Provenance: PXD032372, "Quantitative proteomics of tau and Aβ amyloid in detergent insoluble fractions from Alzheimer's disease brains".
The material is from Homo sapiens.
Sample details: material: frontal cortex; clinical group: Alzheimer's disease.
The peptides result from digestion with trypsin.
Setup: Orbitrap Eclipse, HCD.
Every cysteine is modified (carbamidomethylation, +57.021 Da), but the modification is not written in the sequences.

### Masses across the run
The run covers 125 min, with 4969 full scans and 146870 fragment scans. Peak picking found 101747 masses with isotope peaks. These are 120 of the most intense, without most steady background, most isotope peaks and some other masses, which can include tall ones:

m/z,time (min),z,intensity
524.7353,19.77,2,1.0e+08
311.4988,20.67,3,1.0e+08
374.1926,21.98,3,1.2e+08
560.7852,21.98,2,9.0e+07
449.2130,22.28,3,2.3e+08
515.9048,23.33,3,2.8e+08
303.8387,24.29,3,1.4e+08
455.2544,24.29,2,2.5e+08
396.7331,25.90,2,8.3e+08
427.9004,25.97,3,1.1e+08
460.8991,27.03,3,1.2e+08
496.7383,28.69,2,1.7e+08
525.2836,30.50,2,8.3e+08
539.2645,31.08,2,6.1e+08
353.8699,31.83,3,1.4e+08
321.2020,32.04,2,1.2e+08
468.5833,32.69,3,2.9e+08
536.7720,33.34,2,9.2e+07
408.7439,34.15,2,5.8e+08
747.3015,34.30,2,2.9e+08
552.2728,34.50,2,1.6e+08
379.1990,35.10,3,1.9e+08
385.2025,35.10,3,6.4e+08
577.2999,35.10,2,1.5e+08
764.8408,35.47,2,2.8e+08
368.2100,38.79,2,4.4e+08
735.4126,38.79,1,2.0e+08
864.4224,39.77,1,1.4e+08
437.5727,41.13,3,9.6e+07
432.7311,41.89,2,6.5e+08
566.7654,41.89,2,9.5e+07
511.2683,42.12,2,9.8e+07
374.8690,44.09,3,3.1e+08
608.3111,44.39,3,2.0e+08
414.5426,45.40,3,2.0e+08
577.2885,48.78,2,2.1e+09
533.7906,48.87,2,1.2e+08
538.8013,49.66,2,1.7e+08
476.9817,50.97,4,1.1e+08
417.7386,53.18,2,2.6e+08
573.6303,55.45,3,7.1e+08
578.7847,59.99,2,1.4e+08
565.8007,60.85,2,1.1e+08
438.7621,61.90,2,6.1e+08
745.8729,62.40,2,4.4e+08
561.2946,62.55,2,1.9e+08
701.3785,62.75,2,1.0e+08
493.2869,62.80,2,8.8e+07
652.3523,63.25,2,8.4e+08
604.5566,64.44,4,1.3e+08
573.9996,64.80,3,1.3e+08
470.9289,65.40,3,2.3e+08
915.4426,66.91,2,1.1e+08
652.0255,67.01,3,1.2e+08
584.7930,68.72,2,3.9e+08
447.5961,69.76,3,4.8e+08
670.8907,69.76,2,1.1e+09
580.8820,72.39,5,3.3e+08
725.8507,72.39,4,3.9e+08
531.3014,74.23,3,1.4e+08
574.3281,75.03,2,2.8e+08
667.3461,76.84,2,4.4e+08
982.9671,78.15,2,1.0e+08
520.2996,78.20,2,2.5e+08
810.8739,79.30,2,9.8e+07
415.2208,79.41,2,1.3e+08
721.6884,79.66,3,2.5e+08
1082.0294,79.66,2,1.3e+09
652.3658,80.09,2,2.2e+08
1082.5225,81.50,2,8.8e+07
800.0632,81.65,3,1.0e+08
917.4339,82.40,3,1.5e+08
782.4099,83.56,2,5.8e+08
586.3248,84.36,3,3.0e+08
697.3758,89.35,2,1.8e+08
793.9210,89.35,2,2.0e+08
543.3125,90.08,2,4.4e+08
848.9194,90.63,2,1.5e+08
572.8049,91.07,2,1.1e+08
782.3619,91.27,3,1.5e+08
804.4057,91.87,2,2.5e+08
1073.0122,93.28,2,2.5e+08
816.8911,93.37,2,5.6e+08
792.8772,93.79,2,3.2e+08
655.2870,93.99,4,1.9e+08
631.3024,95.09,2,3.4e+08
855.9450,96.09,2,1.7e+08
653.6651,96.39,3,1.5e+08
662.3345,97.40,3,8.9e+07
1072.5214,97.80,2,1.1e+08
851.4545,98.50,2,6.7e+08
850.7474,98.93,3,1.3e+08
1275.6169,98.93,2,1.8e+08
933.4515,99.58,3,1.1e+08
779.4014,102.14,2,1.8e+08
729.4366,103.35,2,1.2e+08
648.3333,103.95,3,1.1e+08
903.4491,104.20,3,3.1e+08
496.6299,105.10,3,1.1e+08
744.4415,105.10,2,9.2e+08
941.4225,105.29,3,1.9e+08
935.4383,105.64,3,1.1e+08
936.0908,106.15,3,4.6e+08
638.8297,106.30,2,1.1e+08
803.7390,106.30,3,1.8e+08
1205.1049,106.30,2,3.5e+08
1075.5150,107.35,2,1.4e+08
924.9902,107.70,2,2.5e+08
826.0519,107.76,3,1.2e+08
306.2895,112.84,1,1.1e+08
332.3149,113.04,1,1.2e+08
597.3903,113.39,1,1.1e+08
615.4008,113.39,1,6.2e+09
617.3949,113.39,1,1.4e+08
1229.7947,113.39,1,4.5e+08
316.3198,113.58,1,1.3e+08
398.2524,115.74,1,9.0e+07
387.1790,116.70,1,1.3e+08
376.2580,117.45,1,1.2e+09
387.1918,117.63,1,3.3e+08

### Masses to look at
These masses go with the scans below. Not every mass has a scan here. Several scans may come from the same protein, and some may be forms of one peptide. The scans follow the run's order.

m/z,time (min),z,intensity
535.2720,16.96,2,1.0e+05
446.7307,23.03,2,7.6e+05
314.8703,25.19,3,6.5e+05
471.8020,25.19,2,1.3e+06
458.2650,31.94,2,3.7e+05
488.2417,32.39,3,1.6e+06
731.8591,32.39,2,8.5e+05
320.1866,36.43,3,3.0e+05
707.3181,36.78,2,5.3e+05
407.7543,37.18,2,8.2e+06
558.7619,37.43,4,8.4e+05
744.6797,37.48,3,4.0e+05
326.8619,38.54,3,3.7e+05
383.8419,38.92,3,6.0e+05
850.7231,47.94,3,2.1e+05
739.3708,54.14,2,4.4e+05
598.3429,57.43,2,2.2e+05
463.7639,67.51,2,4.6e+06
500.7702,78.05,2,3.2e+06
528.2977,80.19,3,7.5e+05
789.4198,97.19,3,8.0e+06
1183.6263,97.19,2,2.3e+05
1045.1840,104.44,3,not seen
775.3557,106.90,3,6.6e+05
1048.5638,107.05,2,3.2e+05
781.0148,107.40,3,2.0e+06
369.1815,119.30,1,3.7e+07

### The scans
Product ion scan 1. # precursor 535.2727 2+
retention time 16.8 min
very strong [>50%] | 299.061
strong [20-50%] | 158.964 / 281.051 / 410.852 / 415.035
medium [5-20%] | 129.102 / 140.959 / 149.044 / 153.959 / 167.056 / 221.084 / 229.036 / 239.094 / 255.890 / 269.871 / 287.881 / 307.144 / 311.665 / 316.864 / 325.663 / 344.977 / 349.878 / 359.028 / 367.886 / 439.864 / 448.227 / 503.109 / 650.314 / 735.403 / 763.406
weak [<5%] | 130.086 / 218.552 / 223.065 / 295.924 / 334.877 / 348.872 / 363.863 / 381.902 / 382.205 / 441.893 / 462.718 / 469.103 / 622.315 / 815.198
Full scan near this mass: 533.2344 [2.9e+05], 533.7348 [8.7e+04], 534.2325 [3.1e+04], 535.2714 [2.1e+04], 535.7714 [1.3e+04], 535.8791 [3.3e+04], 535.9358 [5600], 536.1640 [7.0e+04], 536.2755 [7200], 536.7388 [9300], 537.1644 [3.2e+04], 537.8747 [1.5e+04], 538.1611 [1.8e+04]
Peptide call: RPVCHLCK
Match confidence: more likely than not
Protein: E3 ubiquitin-protein ligase TRIM36 (TRIM36, Q9NQ86), if the peptide is right
Explained peaks: 307.144 (y2), 650.314 (b5), 325.663 (b5 2+), 763.406 (b6), 382.205 (b6 2+), 129.102 (y1-H2O), 130.086 (y1-NH3), 735.403 (a6)

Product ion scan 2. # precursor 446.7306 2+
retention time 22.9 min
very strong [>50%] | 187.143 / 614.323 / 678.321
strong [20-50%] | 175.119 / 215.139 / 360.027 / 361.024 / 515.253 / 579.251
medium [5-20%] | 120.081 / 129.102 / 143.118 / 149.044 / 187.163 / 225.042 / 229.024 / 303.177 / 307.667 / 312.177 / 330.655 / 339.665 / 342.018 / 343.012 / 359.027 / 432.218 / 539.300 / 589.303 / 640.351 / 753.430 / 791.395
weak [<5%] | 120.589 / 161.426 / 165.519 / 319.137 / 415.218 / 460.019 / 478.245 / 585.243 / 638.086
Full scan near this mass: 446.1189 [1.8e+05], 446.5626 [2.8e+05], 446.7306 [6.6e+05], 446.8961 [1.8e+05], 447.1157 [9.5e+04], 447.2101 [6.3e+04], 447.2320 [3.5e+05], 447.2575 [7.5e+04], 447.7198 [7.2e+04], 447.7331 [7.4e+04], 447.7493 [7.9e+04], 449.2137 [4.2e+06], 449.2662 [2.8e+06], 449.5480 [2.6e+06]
Peptide call: TLVM(+15.99)EQR
Match confidence: almost certain
Protein: Solute carrier family 12 member 5 (SLC12A5, Q9H2X9)
Explained peaks: 175.119 (y1), 303.177 (y2), 432.218 (y3), 579.251 (y4), 678.321 (y5), 339.665 (y5 2+), 215.139 (b2), 515.253 (y4-CH4SO), 614.323 (y5-CH4SO), 307.667 (y5-CH4SO 2+), 187.143 (a2)
Likely also present: KM(+15.99)GDHLTNLHR/3 at m/z 446.56, with 312.177 (y2), 539.300 (y4), 585.243 (b5), 640.351 (y5), 753.430 (y6)

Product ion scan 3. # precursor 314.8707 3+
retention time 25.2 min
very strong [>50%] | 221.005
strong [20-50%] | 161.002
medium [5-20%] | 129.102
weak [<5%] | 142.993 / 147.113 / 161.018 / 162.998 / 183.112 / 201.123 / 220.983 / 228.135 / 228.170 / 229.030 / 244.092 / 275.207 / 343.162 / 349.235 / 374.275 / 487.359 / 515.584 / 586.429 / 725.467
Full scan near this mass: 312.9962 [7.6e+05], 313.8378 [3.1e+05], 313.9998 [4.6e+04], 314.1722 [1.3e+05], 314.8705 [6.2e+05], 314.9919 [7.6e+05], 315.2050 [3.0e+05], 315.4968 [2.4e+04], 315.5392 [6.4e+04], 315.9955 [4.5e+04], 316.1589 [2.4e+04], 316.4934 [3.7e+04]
Peptide call: LNEVIVKK
Match confidence: highly likely
Protein: Solute carrier family 12 member 5 (SLC12A5, Q9H2X9)
Explained peaks: 147.113 (y1), 275.207 (y2), 374.275 (y3), 487.359 (y4), 586.429 (y5), 228.135 (b2), 129.102 (y1-H2O), 349.235 (y6-H2O 2+)

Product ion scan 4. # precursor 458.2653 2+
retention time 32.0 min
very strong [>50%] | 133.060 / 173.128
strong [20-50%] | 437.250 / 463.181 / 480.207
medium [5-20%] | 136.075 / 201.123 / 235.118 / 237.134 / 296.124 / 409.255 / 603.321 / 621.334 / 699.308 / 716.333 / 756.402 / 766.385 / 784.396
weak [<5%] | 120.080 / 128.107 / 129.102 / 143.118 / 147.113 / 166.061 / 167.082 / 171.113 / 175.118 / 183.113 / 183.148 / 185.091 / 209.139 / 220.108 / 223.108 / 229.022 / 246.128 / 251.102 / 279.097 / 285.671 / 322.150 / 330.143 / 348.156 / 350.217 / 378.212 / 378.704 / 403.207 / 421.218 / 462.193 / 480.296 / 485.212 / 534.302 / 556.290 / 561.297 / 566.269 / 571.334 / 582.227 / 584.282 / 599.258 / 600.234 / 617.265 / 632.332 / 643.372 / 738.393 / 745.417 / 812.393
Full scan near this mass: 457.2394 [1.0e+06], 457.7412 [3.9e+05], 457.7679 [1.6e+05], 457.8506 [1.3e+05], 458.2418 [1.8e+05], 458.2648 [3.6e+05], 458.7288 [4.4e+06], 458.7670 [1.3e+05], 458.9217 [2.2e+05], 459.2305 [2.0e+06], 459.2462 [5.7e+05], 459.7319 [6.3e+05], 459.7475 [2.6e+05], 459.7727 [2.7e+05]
Peptide call: GILAGATANK
Match confidence: highly likely
Protein: Probable thioesterase PNKD (PNKD, Q8N490)
Explained peaks: 147.113 (y1), 561.297 (y6), 632.332 (y7), 745.417 (y8), 171.113 (b2), 129.102 (y1-H2O), 143.118 (a2)

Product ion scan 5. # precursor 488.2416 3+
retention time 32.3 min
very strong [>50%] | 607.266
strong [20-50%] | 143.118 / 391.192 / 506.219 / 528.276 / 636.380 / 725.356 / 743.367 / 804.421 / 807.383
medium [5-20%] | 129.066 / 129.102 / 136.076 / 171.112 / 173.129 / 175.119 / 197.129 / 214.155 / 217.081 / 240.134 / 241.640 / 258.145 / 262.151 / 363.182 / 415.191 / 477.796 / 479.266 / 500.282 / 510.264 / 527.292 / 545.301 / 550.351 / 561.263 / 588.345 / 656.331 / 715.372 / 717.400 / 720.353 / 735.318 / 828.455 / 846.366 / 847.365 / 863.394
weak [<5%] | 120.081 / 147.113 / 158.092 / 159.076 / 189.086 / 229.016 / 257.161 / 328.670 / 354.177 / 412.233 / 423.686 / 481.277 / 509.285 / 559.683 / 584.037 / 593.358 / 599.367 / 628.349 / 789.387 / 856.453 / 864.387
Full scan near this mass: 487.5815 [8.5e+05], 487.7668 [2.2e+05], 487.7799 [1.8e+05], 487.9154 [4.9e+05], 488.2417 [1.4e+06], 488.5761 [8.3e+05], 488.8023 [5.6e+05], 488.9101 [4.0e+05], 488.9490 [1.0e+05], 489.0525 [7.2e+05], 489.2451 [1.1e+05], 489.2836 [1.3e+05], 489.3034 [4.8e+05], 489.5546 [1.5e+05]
Peptide call: EREIQSITDESR
Match confidence: almost certain
Protein: Solute carrier family 12 member 5 (SLC12A5, Q9H2X9)
Explained peaks: 175.119 (y1), 262.151 (y2), 391.192 (y3), 506.219 (y4), 607.266 (y5), 720.353 (y6), 807.383 (y7), 415.191 (b3), 528.276 (b4), 656.331 (b5), 328.670 (b5 2+), 743.367 (b6), 856.453 (b7), 158.092 (y1-NH3), 510.264 (b4-H2O), 725.356 (b6-H2O), 363.182 (b6-H2O 2+), 500.282 (a4), 715.372 (a6), 828.455 (a7), 189.086 (TD-CO internal), 217.081 (TD internal), 527.292 (REIQ internal)

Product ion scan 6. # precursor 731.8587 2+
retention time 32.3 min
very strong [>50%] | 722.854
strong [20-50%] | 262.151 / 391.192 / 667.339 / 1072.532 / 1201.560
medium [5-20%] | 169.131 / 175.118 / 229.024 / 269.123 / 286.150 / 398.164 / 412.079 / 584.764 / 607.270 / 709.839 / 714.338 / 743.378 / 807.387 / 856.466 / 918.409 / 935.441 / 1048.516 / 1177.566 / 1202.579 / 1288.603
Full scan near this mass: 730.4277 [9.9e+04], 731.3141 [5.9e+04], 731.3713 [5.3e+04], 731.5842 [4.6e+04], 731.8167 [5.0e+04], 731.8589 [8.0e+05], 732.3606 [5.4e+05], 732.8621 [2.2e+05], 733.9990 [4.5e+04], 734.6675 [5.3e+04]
Same neutral mass as scan 5, in a different charge state and at about the same time. Shared peaks include scan 5's b6, b7, y1, y2, y3, y5 and y7.
Peptide call: EREIQSITDESR
Match confidence: almost certain
Protein: Solute carrier family 12 member 5 (SLC12A5, Q9H2X9)
Explained peaks: 175.118 (y1), 262.151 (y2), 391.192 (y3), 607.270 (y5), 807.387 (y7), 935.441 (y8), 1048.516 (y9), 1177.566 (y10), 667.339 (y11 2+), 286.150 (b2), 743.378 (b6), 856.466 (b7), 1072.532 (b9), 1201.560 (b10), 1288.603 (b11), 918.409 (y8-NH3), 269.123 (b2-NH3), 398.164 (b3-NH3), 722.854 (precursor-H2O 2+)

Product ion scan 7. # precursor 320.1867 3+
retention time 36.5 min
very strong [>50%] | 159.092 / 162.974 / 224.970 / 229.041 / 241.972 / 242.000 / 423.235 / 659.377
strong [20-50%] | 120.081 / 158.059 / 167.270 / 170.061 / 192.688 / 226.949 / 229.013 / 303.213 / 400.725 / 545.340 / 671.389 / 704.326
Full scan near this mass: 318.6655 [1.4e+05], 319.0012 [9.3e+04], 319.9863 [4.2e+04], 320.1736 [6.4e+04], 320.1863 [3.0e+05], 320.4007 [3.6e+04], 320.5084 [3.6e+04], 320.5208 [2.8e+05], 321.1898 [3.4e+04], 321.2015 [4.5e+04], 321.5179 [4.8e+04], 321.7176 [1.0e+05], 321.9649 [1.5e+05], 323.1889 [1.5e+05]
Peptide call: IWNLEKR
Match confidence: almost certain
Protein: Vacuolar protein sorting-associated protein 11 homolog (VPS11, Q9H270)
Explained peaks: 303.213 (y2), 545.340 (y4), 659.377 (y5), 423.235 (y6 2+), 159.092 (Imm-W)

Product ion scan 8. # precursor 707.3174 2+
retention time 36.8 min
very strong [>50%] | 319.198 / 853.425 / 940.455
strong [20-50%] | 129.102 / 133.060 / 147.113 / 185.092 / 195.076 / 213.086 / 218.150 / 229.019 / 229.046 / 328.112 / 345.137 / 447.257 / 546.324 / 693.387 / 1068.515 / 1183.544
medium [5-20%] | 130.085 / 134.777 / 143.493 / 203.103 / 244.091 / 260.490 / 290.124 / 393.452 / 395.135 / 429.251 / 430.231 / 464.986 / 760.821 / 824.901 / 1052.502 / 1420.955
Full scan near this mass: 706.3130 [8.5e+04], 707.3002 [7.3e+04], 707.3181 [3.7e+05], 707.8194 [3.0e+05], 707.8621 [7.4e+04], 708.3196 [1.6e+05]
Peptide call: ETDQSCFVQTAK
Match confidence: almost certain
Protein: E3 ubiquitin-protein ligase TRIM36 (TRIM36, Q9NQ86)
Explained peaks: 147.113 (y1), 218.150 (y2), 319.198 (y3), 447.257 (y4), 546.324 (y5), 693.387 (y6), 853.425 (y7), 940.455 (y8), 1068.515 (y9), 1183.544 (y10), 129.102 (y1-H2O), 130.085 (y1-NH3), 429.251 (y4-H2O), 430.231 (y4-NH3), 213.086 (b2-H2O), 328.112 (b3-H2O), 203.103 (a2), 244.091 (DQ internal)

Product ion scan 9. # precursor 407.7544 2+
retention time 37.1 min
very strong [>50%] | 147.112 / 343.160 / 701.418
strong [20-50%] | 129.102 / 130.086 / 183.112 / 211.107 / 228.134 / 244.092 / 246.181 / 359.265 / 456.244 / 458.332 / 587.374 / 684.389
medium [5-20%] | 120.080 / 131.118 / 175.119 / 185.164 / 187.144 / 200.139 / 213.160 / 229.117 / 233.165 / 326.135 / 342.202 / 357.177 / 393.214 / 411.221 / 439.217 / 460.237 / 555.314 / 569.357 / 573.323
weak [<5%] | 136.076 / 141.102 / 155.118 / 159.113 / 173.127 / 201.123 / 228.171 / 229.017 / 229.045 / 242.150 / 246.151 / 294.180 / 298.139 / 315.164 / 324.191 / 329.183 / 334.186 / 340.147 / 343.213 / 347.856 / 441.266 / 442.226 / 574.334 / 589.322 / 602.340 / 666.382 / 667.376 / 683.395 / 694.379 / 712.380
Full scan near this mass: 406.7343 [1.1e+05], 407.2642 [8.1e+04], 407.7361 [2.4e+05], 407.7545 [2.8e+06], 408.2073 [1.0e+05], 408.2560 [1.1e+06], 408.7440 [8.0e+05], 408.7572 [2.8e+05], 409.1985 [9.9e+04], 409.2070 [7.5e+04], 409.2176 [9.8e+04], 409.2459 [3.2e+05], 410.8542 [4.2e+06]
Peptide call: LNEVIVK
Match confidence: about even
Competing matches: LNEVLVK, about even
I/L variants: identical fragment masses.
Protein: Solute carrier family 12 member 5 (SLC12A5, Q9H2X9) (or a close relative)
Explained peaks for the first candidate: 147.112 (y1), 246.181 (y2), 359.265 (y3), 458.332 (y4), 587.374 (y5), 701.418 (y6), 228.134 (b2), 357.177 (b3), 456.244 (b4), 129.102 (y1-H2O), 130.086 (y1-NH3), 228.171 (y2-H2O), 684.389 (y6-NH3), 211.107 (b2-NH3), 340.147 (b3-NH3), 439.217 (b4-NH3), 200.139 (a2), 329.183 (a3), 185.164 (VI-CO internal), 201.123 (EV-CO internal), 213.160 (VI internal), 229.117 (EV internal), 244.092 (NE internal), 324.191 (EVI-H2O internal), 342.202 (EVI internal), 343.160 (NEV internal)

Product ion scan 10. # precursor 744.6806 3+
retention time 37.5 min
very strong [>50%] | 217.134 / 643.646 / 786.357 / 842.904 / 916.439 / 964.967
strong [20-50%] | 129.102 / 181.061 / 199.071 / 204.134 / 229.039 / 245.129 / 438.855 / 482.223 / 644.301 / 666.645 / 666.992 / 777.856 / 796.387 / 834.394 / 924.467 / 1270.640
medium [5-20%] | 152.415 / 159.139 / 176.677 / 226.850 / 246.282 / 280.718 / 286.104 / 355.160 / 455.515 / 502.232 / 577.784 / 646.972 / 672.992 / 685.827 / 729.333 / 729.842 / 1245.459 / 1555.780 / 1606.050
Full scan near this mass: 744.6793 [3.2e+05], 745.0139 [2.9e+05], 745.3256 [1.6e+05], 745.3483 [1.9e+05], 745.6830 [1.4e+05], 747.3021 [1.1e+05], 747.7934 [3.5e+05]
Peptide call: ESSPFINSTDTEKGKEYDGK
Match confidence: almost certain
Protein: Solute carrier family 12 member 5 (SLC12A5, Q9H2X9)
Explained peaks: 204.134 (y2), 482.223 (y4), 796.387 (y7), 924.467 (y8), 577.784 (y10 2+), 685.827 (y12 2+), 729.333 (y13 2+), 786.357 (y14 2+), 842.904 (y15 2+), 916.439 (y16 2+), 964.967 (y17 2+), 643.646 (y17 3+), 129.102 (y1-H2O), 777.856 (y14-NH3 2+), 834.394 (y15-NH3 2+), 199.071 (b2-H2O), 286.104 (b3-H2O), 217.134 (PF-CO internal), 245.129 (PF internal)

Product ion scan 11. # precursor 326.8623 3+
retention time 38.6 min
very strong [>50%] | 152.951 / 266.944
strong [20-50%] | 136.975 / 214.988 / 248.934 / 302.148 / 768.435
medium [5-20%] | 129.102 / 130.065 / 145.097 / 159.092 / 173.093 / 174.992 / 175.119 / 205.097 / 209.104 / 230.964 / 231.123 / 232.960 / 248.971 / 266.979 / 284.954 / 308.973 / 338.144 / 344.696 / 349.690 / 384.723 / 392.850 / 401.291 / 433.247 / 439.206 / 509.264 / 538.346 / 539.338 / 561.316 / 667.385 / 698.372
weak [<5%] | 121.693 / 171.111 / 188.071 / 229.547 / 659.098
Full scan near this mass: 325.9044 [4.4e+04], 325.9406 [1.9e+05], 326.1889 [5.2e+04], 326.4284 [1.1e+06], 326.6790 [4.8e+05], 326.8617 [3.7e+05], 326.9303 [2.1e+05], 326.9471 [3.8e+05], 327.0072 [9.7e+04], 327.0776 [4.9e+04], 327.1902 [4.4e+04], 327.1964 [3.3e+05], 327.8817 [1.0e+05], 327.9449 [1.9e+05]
Peptide call: IPTEHLLR
Match confidence: highly likely
Protein: Leucine-zipper-like transcriptional regulator 1 (LZTR1, Q8N653)
Explained peaks: 175.119 (y1), 401.291 (y3), 538.346 (y4), 667.385 (y5), 768.435 (y6), 384.723 (y6 2+), 433.247 (y7 2+)

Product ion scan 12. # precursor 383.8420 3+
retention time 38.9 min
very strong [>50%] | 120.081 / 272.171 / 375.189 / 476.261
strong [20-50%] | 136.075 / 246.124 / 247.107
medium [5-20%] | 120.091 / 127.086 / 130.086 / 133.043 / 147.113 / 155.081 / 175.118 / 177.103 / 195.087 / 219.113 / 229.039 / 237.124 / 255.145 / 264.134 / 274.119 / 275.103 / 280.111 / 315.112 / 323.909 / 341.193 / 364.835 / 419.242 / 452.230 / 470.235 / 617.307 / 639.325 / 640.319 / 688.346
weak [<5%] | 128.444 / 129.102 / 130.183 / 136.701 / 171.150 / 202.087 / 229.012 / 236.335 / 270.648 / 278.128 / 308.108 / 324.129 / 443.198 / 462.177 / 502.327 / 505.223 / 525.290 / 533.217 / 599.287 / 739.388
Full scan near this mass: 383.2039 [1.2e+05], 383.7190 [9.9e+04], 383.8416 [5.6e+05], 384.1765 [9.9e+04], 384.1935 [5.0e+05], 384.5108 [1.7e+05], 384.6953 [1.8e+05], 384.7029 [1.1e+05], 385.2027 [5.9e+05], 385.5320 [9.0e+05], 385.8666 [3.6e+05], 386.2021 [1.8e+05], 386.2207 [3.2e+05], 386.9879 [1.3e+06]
Peptide call: GPCFAFEGHK
Match confidence: almost certain
Protein: Vacuolar protein sorting-associated protein 11 homolog (VPS11, Q9H270)
Explained peaks: 147.113 (y1), 341.193 (y3), 470.235 (y4), 617.307 (y5), 688.346 (y6), 364.835 (y9 3+), 155.081 (b2), 315.112 (b3), 462.177 (b4), 533.217 (b5), 129.102 (y1-H2O), 130.086 (y1-NH3), 452.230 (y4-H2O), 599.287 (y5-H2O), 127.086 (a2), 505.223 (a5), 324.129 (EGH internal), 120.081 (Imm-F), 133.043 (Imm-C(cam))

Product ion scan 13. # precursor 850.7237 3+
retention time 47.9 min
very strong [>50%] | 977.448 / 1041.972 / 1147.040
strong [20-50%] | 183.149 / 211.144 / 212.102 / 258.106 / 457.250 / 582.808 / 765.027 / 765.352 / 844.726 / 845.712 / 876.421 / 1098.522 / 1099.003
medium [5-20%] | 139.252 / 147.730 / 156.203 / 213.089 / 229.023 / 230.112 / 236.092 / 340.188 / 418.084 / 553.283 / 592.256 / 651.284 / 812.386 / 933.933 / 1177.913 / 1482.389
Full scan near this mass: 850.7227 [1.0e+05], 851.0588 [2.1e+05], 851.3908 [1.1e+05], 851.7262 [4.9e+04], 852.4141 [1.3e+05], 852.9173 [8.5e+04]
Peptide call: QEPIESDEEEAEPPREVEPGQR
Match confidence: highly likely
Protein: Histone deacetylase 4 (HDAC4, P56524)
Explained peaks: 457.250 (y4), 582.808 (y10 2+), 876.421 (y15 2+), 933.933 (y16 2+), 977.448 (y17 2+), 1041.972 (y18 2+), 1098.522 (y19 2+), 1147.040 (y20 2+), 765.027 (y20 3+), 258.106 (b2), 230.112 (a2), 844.726 (precursor-H2O 3+), 183.149 (PI-CO internal), 211.144 (PI internal), 340.188 (EPI internal)

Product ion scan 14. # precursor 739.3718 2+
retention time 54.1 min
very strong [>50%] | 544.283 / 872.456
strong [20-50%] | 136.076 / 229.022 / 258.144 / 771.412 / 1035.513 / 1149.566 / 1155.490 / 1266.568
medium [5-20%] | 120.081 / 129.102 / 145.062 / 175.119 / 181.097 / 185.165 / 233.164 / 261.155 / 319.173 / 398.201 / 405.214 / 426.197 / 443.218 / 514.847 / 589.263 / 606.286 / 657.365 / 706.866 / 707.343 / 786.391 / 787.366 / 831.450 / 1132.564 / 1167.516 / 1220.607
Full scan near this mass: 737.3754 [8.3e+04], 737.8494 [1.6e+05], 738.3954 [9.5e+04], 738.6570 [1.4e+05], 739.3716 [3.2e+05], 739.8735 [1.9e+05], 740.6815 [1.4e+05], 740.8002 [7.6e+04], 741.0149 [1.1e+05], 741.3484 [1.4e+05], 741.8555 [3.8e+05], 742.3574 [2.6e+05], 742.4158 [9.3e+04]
Peptide call: SGLANYTNLPQGSR
Match confidence: almost certain
Protein: Solute carrier family 12 member 5 (SLC12A5, Q9H2X9)
Explained peaks: 175.119 (y1), 319.173 (y3), 544.283 (y5), 657.365 (y6), 771.412 (y7), 872.456 (y8), 1035.513 (y9), 1149.566 (y10), 1220.607 (y11), 145.062 (b2), 258.144 (b3), 443.218 (b5), 606.286 (b6), 707.343 (b7), 426.197 (b5-NH3), 589.263 (b6-NH3), 136.076 (Imm-Y)

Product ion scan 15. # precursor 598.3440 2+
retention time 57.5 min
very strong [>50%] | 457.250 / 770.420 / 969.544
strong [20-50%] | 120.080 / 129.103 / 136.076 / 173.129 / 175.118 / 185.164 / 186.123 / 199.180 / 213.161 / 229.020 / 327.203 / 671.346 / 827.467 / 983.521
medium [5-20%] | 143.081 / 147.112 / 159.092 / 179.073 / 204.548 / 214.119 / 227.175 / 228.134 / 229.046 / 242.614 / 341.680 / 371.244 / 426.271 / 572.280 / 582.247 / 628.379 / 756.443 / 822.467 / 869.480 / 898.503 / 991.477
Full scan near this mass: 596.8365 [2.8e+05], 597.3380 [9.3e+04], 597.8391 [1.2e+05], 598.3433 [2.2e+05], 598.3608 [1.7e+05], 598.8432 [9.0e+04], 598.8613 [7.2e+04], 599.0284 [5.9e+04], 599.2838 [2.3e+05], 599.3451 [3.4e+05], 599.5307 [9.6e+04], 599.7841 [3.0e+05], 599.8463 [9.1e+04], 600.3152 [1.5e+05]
Peptide call: VLNVVVDPQGR
Match confidence: almost certain
Protein: Receptor-type tyrosine-protein phosphatase R (PTPRR, Q15256)
Explained peaks: 175.118 (y1), 457.250 (y4), 572.280 (y5), 671.346 (y6), 770.420 (y7), 869.480 (y8), 983.521 (y9), 213.161 (b2), 327.203 (b3), 426.271 (b4), 185.164 (a2), 186.123 (NV-CO internal), 214.119 (NV internal), 228.134 (LN internal)

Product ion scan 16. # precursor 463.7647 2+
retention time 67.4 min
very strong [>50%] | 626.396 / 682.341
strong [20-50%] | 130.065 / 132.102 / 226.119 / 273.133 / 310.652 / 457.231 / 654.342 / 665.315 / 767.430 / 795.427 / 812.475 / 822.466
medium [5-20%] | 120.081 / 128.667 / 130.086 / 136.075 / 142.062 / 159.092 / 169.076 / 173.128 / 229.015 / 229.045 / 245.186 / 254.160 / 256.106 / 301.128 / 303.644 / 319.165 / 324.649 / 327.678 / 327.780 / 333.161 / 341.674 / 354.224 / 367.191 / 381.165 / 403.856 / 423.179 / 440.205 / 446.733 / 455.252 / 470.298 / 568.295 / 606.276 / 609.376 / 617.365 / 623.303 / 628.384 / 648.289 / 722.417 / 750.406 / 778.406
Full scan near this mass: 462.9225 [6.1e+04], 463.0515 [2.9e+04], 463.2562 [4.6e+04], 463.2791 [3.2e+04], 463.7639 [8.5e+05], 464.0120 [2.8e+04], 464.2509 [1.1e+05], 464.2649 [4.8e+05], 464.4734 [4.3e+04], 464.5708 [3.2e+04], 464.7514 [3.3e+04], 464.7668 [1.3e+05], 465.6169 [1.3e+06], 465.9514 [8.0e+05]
Peptide call: NWRPQLL
Match confidence: highly likely
Protein: Solute carrier family 12 member 5 (SLC12A5, Q9H2X9) (or a close relative)
Explained peaks: 132.102 (y1), 245.186 (y2), 470.298 (y4), 626.396 (y5), 812.475 (y6), 301.128 (b2), 457.231 (b3), 682.341 (b5), 341.674 (b5 2+), 795.427 (b6), 609.376 (y5-NH3), 440.205 (b3-NH3), 665.315 (b5-NH3), 333.161 (b5-NH3 2+), 778.406 (b6-NH3), 273.133 (a2), 654.342 (a5), 767.430 (a6), 455.252 (precursor-NH3 2+), 226.119 (PQ internal), 254.160 (RP internal), 568.295 (WRPQ internal), 159.092 (Imm-W)

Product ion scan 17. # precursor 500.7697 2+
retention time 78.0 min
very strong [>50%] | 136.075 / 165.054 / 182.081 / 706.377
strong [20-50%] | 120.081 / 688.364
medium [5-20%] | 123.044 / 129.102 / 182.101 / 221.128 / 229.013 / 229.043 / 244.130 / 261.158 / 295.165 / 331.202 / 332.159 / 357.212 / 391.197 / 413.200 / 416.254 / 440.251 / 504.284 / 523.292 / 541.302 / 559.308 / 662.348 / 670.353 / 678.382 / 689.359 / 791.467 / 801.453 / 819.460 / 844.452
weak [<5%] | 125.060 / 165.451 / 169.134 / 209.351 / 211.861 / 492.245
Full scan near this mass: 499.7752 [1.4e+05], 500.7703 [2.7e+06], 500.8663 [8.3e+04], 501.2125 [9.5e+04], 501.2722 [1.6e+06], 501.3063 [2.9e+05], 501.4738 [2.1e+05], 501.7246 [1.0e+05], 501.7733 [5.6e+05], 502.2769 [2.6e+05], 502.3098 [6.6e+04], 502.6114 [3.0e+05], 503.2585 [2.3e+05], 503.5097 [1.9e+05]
Peptide call: KDLTTFLY
Match confidence: almost certain
Protein: Solute carrier family 12 member 5 (SLC12A5, Q9H2X9)
Explained peaks: 182.081 (y1), 295.165 (y2), 244.130 (b2), 357.212 (b3), 559.308 (b5), 706.377 (b6), 819.460 (b7), 440.251 (b4-H2O), 541.302 (b5-H2O), 688.364 (b6-H2O), 801.453 (b7-H2O), 678.382 (a6), 791.467 (a7), 261.158 (FL internal), 120.081 (Imm-F), 136.075 (Imm-Y)

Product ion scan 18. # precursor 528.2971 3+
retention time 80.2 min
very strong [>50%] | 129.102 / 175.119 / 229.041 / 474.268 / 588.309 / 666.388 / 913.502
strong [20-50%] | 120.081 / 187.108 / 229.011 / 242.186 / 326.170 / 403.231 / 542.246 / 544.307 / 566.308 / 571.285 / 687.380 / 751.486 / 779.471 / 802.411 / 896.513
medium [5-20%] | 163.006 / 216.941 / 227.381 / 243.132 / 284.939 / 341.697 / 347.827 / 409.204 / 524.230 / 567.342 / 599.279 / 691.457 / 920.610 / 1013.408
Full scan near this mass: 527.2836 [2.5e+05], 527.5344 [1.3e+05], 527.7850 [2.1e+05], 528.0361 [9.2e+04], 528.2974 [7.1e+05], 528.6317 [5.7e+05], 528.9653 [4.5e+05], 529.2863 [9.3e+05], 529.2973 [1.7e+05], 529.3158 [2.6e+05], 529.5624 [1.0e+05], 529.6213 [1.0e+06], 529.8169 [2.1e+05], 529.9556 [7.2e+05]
Peptide call: IKIPDLTDVNAIDR
Match confidence: almost certain
Protein: Gamma-aminobutyric acid receptor subunit beta-3 (GABRB3, P28472)
Explained peaks: 175.119 (y1), 403.231 (y3), 474.268 (y4), 588.309 (y5), 687.380 (y6), 802.411 (y7), 242.186 (b2), 567.342 (b5), 896.513 (b8), 571.285 (y5-NH3), 326.170 (IPD internal), 542.246 (PDLTD internal)

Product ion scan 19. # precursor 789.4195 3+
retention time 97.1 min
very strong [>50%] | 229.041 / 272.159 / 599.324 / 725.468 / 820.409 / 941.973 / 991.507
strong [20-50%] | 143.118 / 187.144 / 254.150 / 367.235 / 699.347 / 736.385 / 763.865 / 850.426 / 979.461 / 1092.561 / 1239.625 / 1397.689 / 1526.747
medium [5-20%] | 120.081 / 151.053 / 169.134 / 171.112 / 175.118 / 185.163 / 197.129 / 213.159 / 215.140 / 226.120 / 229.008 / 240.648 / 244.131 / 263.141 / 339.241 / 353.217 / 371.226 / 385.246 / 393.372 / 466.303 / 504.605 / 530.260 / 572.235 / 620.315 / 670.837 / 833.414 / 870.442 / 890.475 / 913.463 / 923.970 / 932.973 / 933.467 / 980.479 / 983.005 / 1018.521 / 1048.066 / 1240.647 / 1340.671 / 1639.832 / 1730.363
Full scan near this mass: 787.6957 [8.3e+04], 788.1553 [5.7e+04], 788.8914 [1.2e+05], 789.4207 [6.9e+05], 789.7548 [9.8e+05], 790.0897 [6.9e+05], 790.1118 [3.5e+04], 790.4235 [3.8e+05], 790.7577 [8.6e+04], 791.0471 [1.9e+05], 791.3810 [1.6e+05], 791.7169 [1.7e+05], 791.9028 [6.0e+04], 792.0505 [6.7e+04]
Peptide call: GLTIVGSVLEGTFLENHPQAQR
Match confidence: almost certain
Protein: Solute carrier family 12 member 5 (SLC12A5, Q9H2X9)
Explained peaks: 175.118 (y1), 599.324 (y5), 736.385 (y6), 850.426 (y7), 979.461 (y8), 1092.561 (y9), 1239.625 (y10), 620.315 (y10 2+), 1340.671 (y11), 670.837 (y11 2+), 1397.689 (y12), 699.347 (y12 2+), 1526.747 (y13), 763.865 (y13 2+), 1639.832 (y14), 820.409 (y14 2+), 913.463 (y16 2+), 941.973 (y17 2+), 991.507 (y18 2+), 171.112 (b2), 272.159 (b3), 385.246 (b4), 932.973 (y17-H2O 2+), 933.467 (y17-NH3 2+), 983.005 (y18-NH3 2+), 254.150 (b3-H2O), 367.235 (b4-H2O), 466.303 (b5-H2O), 143.118 (a2), 185.163 (IV-CO internal), 187.144 (LT-CO internal), 197.129 (LT-H2O internal), 213.159 (IV internal), 215.140 (LT internal), 226.120 (PQ internal), 244.131 (VGS internal), 371.226 (TIVG internal), 120.081 (Imm-F)

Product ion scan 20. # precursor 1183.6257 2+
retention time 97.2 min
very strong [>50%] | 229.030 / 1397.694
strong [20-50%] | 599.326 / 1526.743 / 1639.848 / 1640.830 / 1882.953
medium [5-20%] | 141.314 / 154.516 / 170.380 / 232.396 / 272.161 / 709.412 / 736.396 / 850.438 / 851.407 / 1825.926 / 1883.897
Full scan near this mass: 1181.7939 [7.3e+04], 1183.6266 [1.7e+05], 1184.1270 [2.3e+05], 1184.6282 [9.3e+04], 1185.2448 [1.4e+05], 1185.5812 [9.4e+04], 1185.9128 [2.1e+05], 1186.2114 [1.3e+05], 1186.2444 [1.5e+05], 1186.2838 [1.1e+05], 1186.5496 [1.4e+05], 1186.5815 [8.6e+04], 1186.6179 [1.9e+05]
The same neutral mass as scan 19, in a different charge state and at about the same time. Recurring here: scan 19's b3, y5, y6, y7, y12, y13 and y14.
Peptide call: GLTIVGSVLEGTFLENHPQAQR
Match confidence: highly likely
Protein: Solute carrier family 12 member 5 (SLC12A5, Q9H2X9)
Explained peaks: 599.326 (y5), 736.396 (y6), 850.438 (y7), 1397.694 (y12), 1526.743 (y13), 1639.848 (y14), 1825.926 (y16), 1882.953 (y17), 272.161 (b3), 709.412 (b8-H2O)

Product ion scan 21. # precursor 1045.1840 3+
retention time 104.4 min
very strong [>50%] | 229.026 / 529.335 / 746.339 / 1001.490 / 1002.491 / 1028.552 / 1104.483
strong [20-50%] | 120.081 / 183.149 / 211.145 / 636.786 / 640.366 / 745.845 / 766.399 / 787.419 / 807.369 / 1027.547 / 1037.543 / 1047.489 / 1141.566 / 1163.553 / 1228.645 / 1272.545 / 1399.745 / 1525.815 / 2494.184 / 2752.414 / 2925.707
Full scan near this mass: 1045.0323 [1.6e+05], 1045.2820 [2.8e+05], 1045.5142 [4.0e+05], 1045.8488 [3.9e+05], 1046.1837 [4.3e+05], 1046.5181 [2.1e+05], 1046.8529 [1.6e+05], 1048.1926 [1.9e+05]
Peptide call: QVDCSHTLYPAFALMGSGGIQLEEPITAK
Match confidence: highly likely
Protein: E3 ubiquitin-protein ligase TRIM36 (TRIM36, Q9NQ86)
Explained peaks: 529.335 (y5), 787.419 (y7), 1028.552 (y9), 1399.745 (y14), 1002.491 (y28 3+), 1104.483 (b9), 1272.545 (b11), 636.786 (b11 2+), 745.845 (b13 2+), 640.366 (y6-H2O), 120.081 (Imm-F)

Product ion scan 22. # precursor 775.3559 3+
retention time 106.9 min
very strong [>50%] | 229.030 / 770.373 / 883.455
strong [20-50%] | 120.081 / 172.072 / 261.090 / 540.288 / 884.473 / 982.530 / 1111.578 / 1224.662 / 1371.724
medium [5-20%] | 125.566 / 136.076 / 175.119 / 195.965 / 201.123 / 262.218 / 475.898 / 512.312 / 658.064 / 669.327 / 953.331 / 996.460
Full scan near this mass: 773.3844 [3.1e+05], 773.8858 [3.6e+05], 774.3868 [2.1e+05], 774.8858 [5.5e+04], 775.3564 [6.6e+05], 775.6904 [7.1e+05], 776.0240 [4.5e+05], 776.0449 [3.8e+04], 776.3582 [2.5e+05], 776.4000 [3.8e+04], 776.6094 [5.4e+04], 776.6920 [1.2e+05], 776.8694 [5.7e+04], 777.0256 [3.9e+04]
Peptide call: NGDENYMEFLEVLTEHLDR
Match confidence: almost certain
Protein: Solute carrier family 12 member 5 (SLC12A5, Q9H2X9)
Explained peaks: 175.119 (y1), 540.288 (y4), 669.327 (y5), 770.373 (y6), 883.455 (y7), 982.530 (y8), 1111.578 (y9), 1224.662 (y10), 1371.724 (y11), 172.072 (b2), 953.331 (b8), 261.090 (ME internal), 120.081 (Imm-F), 136.076 (Imm-Y)

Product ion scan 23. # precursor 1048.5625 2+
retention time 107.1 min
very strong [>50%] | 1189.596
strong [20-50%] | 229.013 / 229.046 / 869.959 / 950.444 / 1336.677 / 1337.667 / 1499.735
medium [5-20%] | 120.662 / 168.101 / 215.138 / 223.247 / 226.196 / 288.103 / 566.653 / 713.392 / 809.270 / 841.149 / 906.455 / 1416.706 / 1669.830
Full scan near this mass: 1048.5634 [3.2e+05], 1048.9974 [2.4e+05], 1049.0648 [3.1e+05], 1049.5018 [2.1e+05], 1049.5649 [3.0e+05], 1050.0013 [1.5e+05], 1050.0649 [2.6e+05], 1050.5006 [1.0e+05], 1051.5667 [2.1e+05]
Peptide call: TLLVGIYFPSVTGIMAGSNR
Match confidence: highly likely
Protein: Solute carrier family 12 member 5 (SLC12A5, Q9H2X9) (or a close relative)
Explained peaks: 906.455 (y9), 1189.596 (y12), 1336.677 (y13), 1499.735 (y14), 1669.830 (y16), 215.138 (b2)

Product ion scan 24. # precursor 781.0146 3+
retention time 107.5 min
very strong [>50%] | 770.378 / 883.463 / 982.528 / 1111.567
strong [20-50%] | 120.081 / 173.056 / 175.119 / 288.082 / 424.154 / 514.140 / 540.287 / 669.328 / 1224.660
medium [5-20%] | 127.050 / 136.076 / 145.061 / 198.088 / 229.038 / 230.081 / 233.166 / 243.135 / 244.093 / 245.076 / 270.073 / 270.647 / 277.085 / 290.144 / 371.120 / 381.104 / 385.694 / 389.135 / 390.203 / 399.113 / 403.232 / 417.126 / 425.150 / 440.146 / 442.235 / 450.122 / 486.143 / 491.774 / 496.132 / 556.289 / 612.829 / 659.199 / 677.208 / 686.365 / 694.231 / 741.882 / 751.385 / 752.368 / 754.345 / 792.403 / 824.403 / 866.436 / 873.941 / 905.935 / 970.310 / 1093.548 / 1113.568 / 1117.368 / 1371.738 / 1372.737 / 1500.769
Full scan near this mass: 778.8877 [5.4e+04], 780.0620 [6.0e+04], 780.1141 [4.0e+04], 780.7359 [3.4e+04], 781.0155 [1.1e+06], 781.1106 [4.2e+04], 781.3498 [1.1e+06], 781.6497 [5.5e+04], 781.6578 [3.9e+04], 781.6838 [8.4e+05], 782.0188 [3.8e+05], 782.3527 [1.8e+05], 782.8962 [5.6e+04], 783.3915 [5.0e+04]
Relative to scan 22, the neutral mass is about 16.98 Da heavier. Recurring here: that scan's y4, y5, y6, y7, y8, y9, y10 and y11. Shifted by that mass: that scan's b8 to 970.310.
Peptide call: N(+0.98)GDENYM(+15.99)EFLEVLTEHLDR
Match confidence: almost certain
Protein: Solute carrier family 12 member 5 (SLC12A5, Q9H2X9)
Explained peaks: 175.119 (y1), 290.144 (y2), 403.232 (y3), 540.287 (y4), 270.647 (y4 2+), 669.328 (y5), 770.378 (y6), 385.694 (y6 2+), 883.463 (y7), 442.235 (y7 2+), 982.528 (y8), 491.774 (y8 2+), 1111.567 (y9), 556.289 (y9 2+), 1224.660 (y10), 612.829 (y10 2+), 1371.738 (y11), 686.365 (y11 2+), 1500.769 (y12), 824.403 (y13 2+), 905.935 (y14 2+), 173.056 (b2), 288.082 (b3), 417.126 (b4), 694.231 (b6), 970.310 (b8), 1117.368 (b9), 752.368 (y6-H2O), 866.436 (y7-NH3), 1093.548 (y9-H2O), 741.882 (y12-H2O 2+), 792.403 (y13-CH4SO 2+), 873.941 (y14-CH4SO 2+), 270.073 (b3-H2O), 399.113 (b4-H2O), 514.140 (b5-NH3), 677.208 (b6-NH3), 145.061 (a2), 243.135 (LE internal), 244.093 (EN internal), 245.076 (DE internal), 277.085 (M(+15.99)E internal), 390.203 (EFL internal), 424.154 (M(+15.99)EF internal), 425.150 (NYM(+15.99) internal), 440.146 (YM(+15.99)E internal), 120.081 (Imm-F), 136.076 (Imm-Y), 1372.737 (y11 isotope)

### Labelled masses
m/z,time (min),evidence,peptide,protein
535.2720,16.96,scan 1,RPVCHLCK (uncertain),"TRIM36, if the peptide is right"
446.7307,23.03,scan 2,TLVM(+15.99)EQR,SLC12A5
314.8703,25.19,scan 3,LNEVIVKK,SLC12A5
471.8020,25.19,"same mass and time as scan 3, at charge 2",LNEVIVKK,SLC12A5
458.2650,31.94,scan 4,GILAGATANK,PNKD
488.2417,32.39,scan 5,EREIQSITDESR,SLC12A5
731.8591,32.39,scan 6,EREIQSITDESR,SLC12A5
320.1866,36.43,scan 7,IWNLEKR,VPS11
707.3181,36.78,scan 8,ETDQSCFVQTAK,TRIM36
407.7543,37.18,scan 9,LNEVIVK (I or L uncertain),SLC12A5 (or a close relative)
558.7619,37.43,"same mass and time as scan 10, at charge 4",ESSPFINSTDTEKGKEYDGK,SLC12A5
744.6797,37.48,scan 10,ESSPFINSTDTEKGKEYDGK,SLC12A5
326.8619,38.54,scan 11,IPTEHLLR,LZTR1
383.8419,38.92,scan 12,GPCFAFEGHK,VPS11
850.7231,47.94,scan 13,QEPIESDEEEAEPPREVEPGQR,HDAC4
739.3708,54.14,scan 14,SGLANYTNLPQGSR,SLC12A5
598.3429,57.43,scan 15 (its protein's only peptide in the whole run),VLNVVVDPQGR,PTPRR (rests on one peptide)
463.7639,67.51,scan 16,NWRPQLL,SLC12A5 (or a close relative)
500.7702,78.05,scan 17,KDLTTFLY,SLC12A5
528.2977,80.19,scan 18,IKIPDLTDVNAIDR,GABRB3
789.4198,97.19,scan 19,GLTIVGSVLEGTFLENHPQAQR,SLC12A5
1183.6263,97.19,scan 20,GLTIVGSVLEGTFLENHPQAQR,SLC12A5
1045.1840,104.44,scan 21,QVDCSHTLYPAFALMGSGGIQLEEPITAK,TRIM36
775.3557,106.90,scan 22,NGDENYMEFLEVLTEHLDR,SLC12A5
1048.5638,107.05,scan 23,TLLVGIYFPSVTGIMAGSNR,SLC12A5 (or a close relative)
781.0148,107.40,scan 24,N(+0.98)GDENYM(+15.99)EFLEVLTEHLDR,SLC12A5
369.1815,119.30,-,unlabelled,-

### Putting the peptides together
- Scans 2, 3, 5, 6, 9, 10, 14, 16, 17, 19, 20, 22, 23 and 24: 11 peptides of Solute carrier family 12 member 5 (SLC12A5, Q9H2X9). These scans cover residues 47-66, 86-99, 424-443, 692-698, 726-747, 896-903, 929-935, 950-961, 1079-1086 and 1105-1123 of its 1139 residues. 3 of the peptides could also come from a close relative.
- Scans 7 and 12: 2 peptides of Vacuolar protein sorting-associated protein 11 homolog (VPS11, Q9H270). These scans cover residues 115-121 and 264-273 of its 941 residues.
- Scans 8 and 21: 2 peptides of E3 ubiquitin-protein ligase TRIM36 (TRIM36, Q9NQ86). These scans cover residues 358-369 and 692-720 of its 728 residues. Scan 1 may belong here too.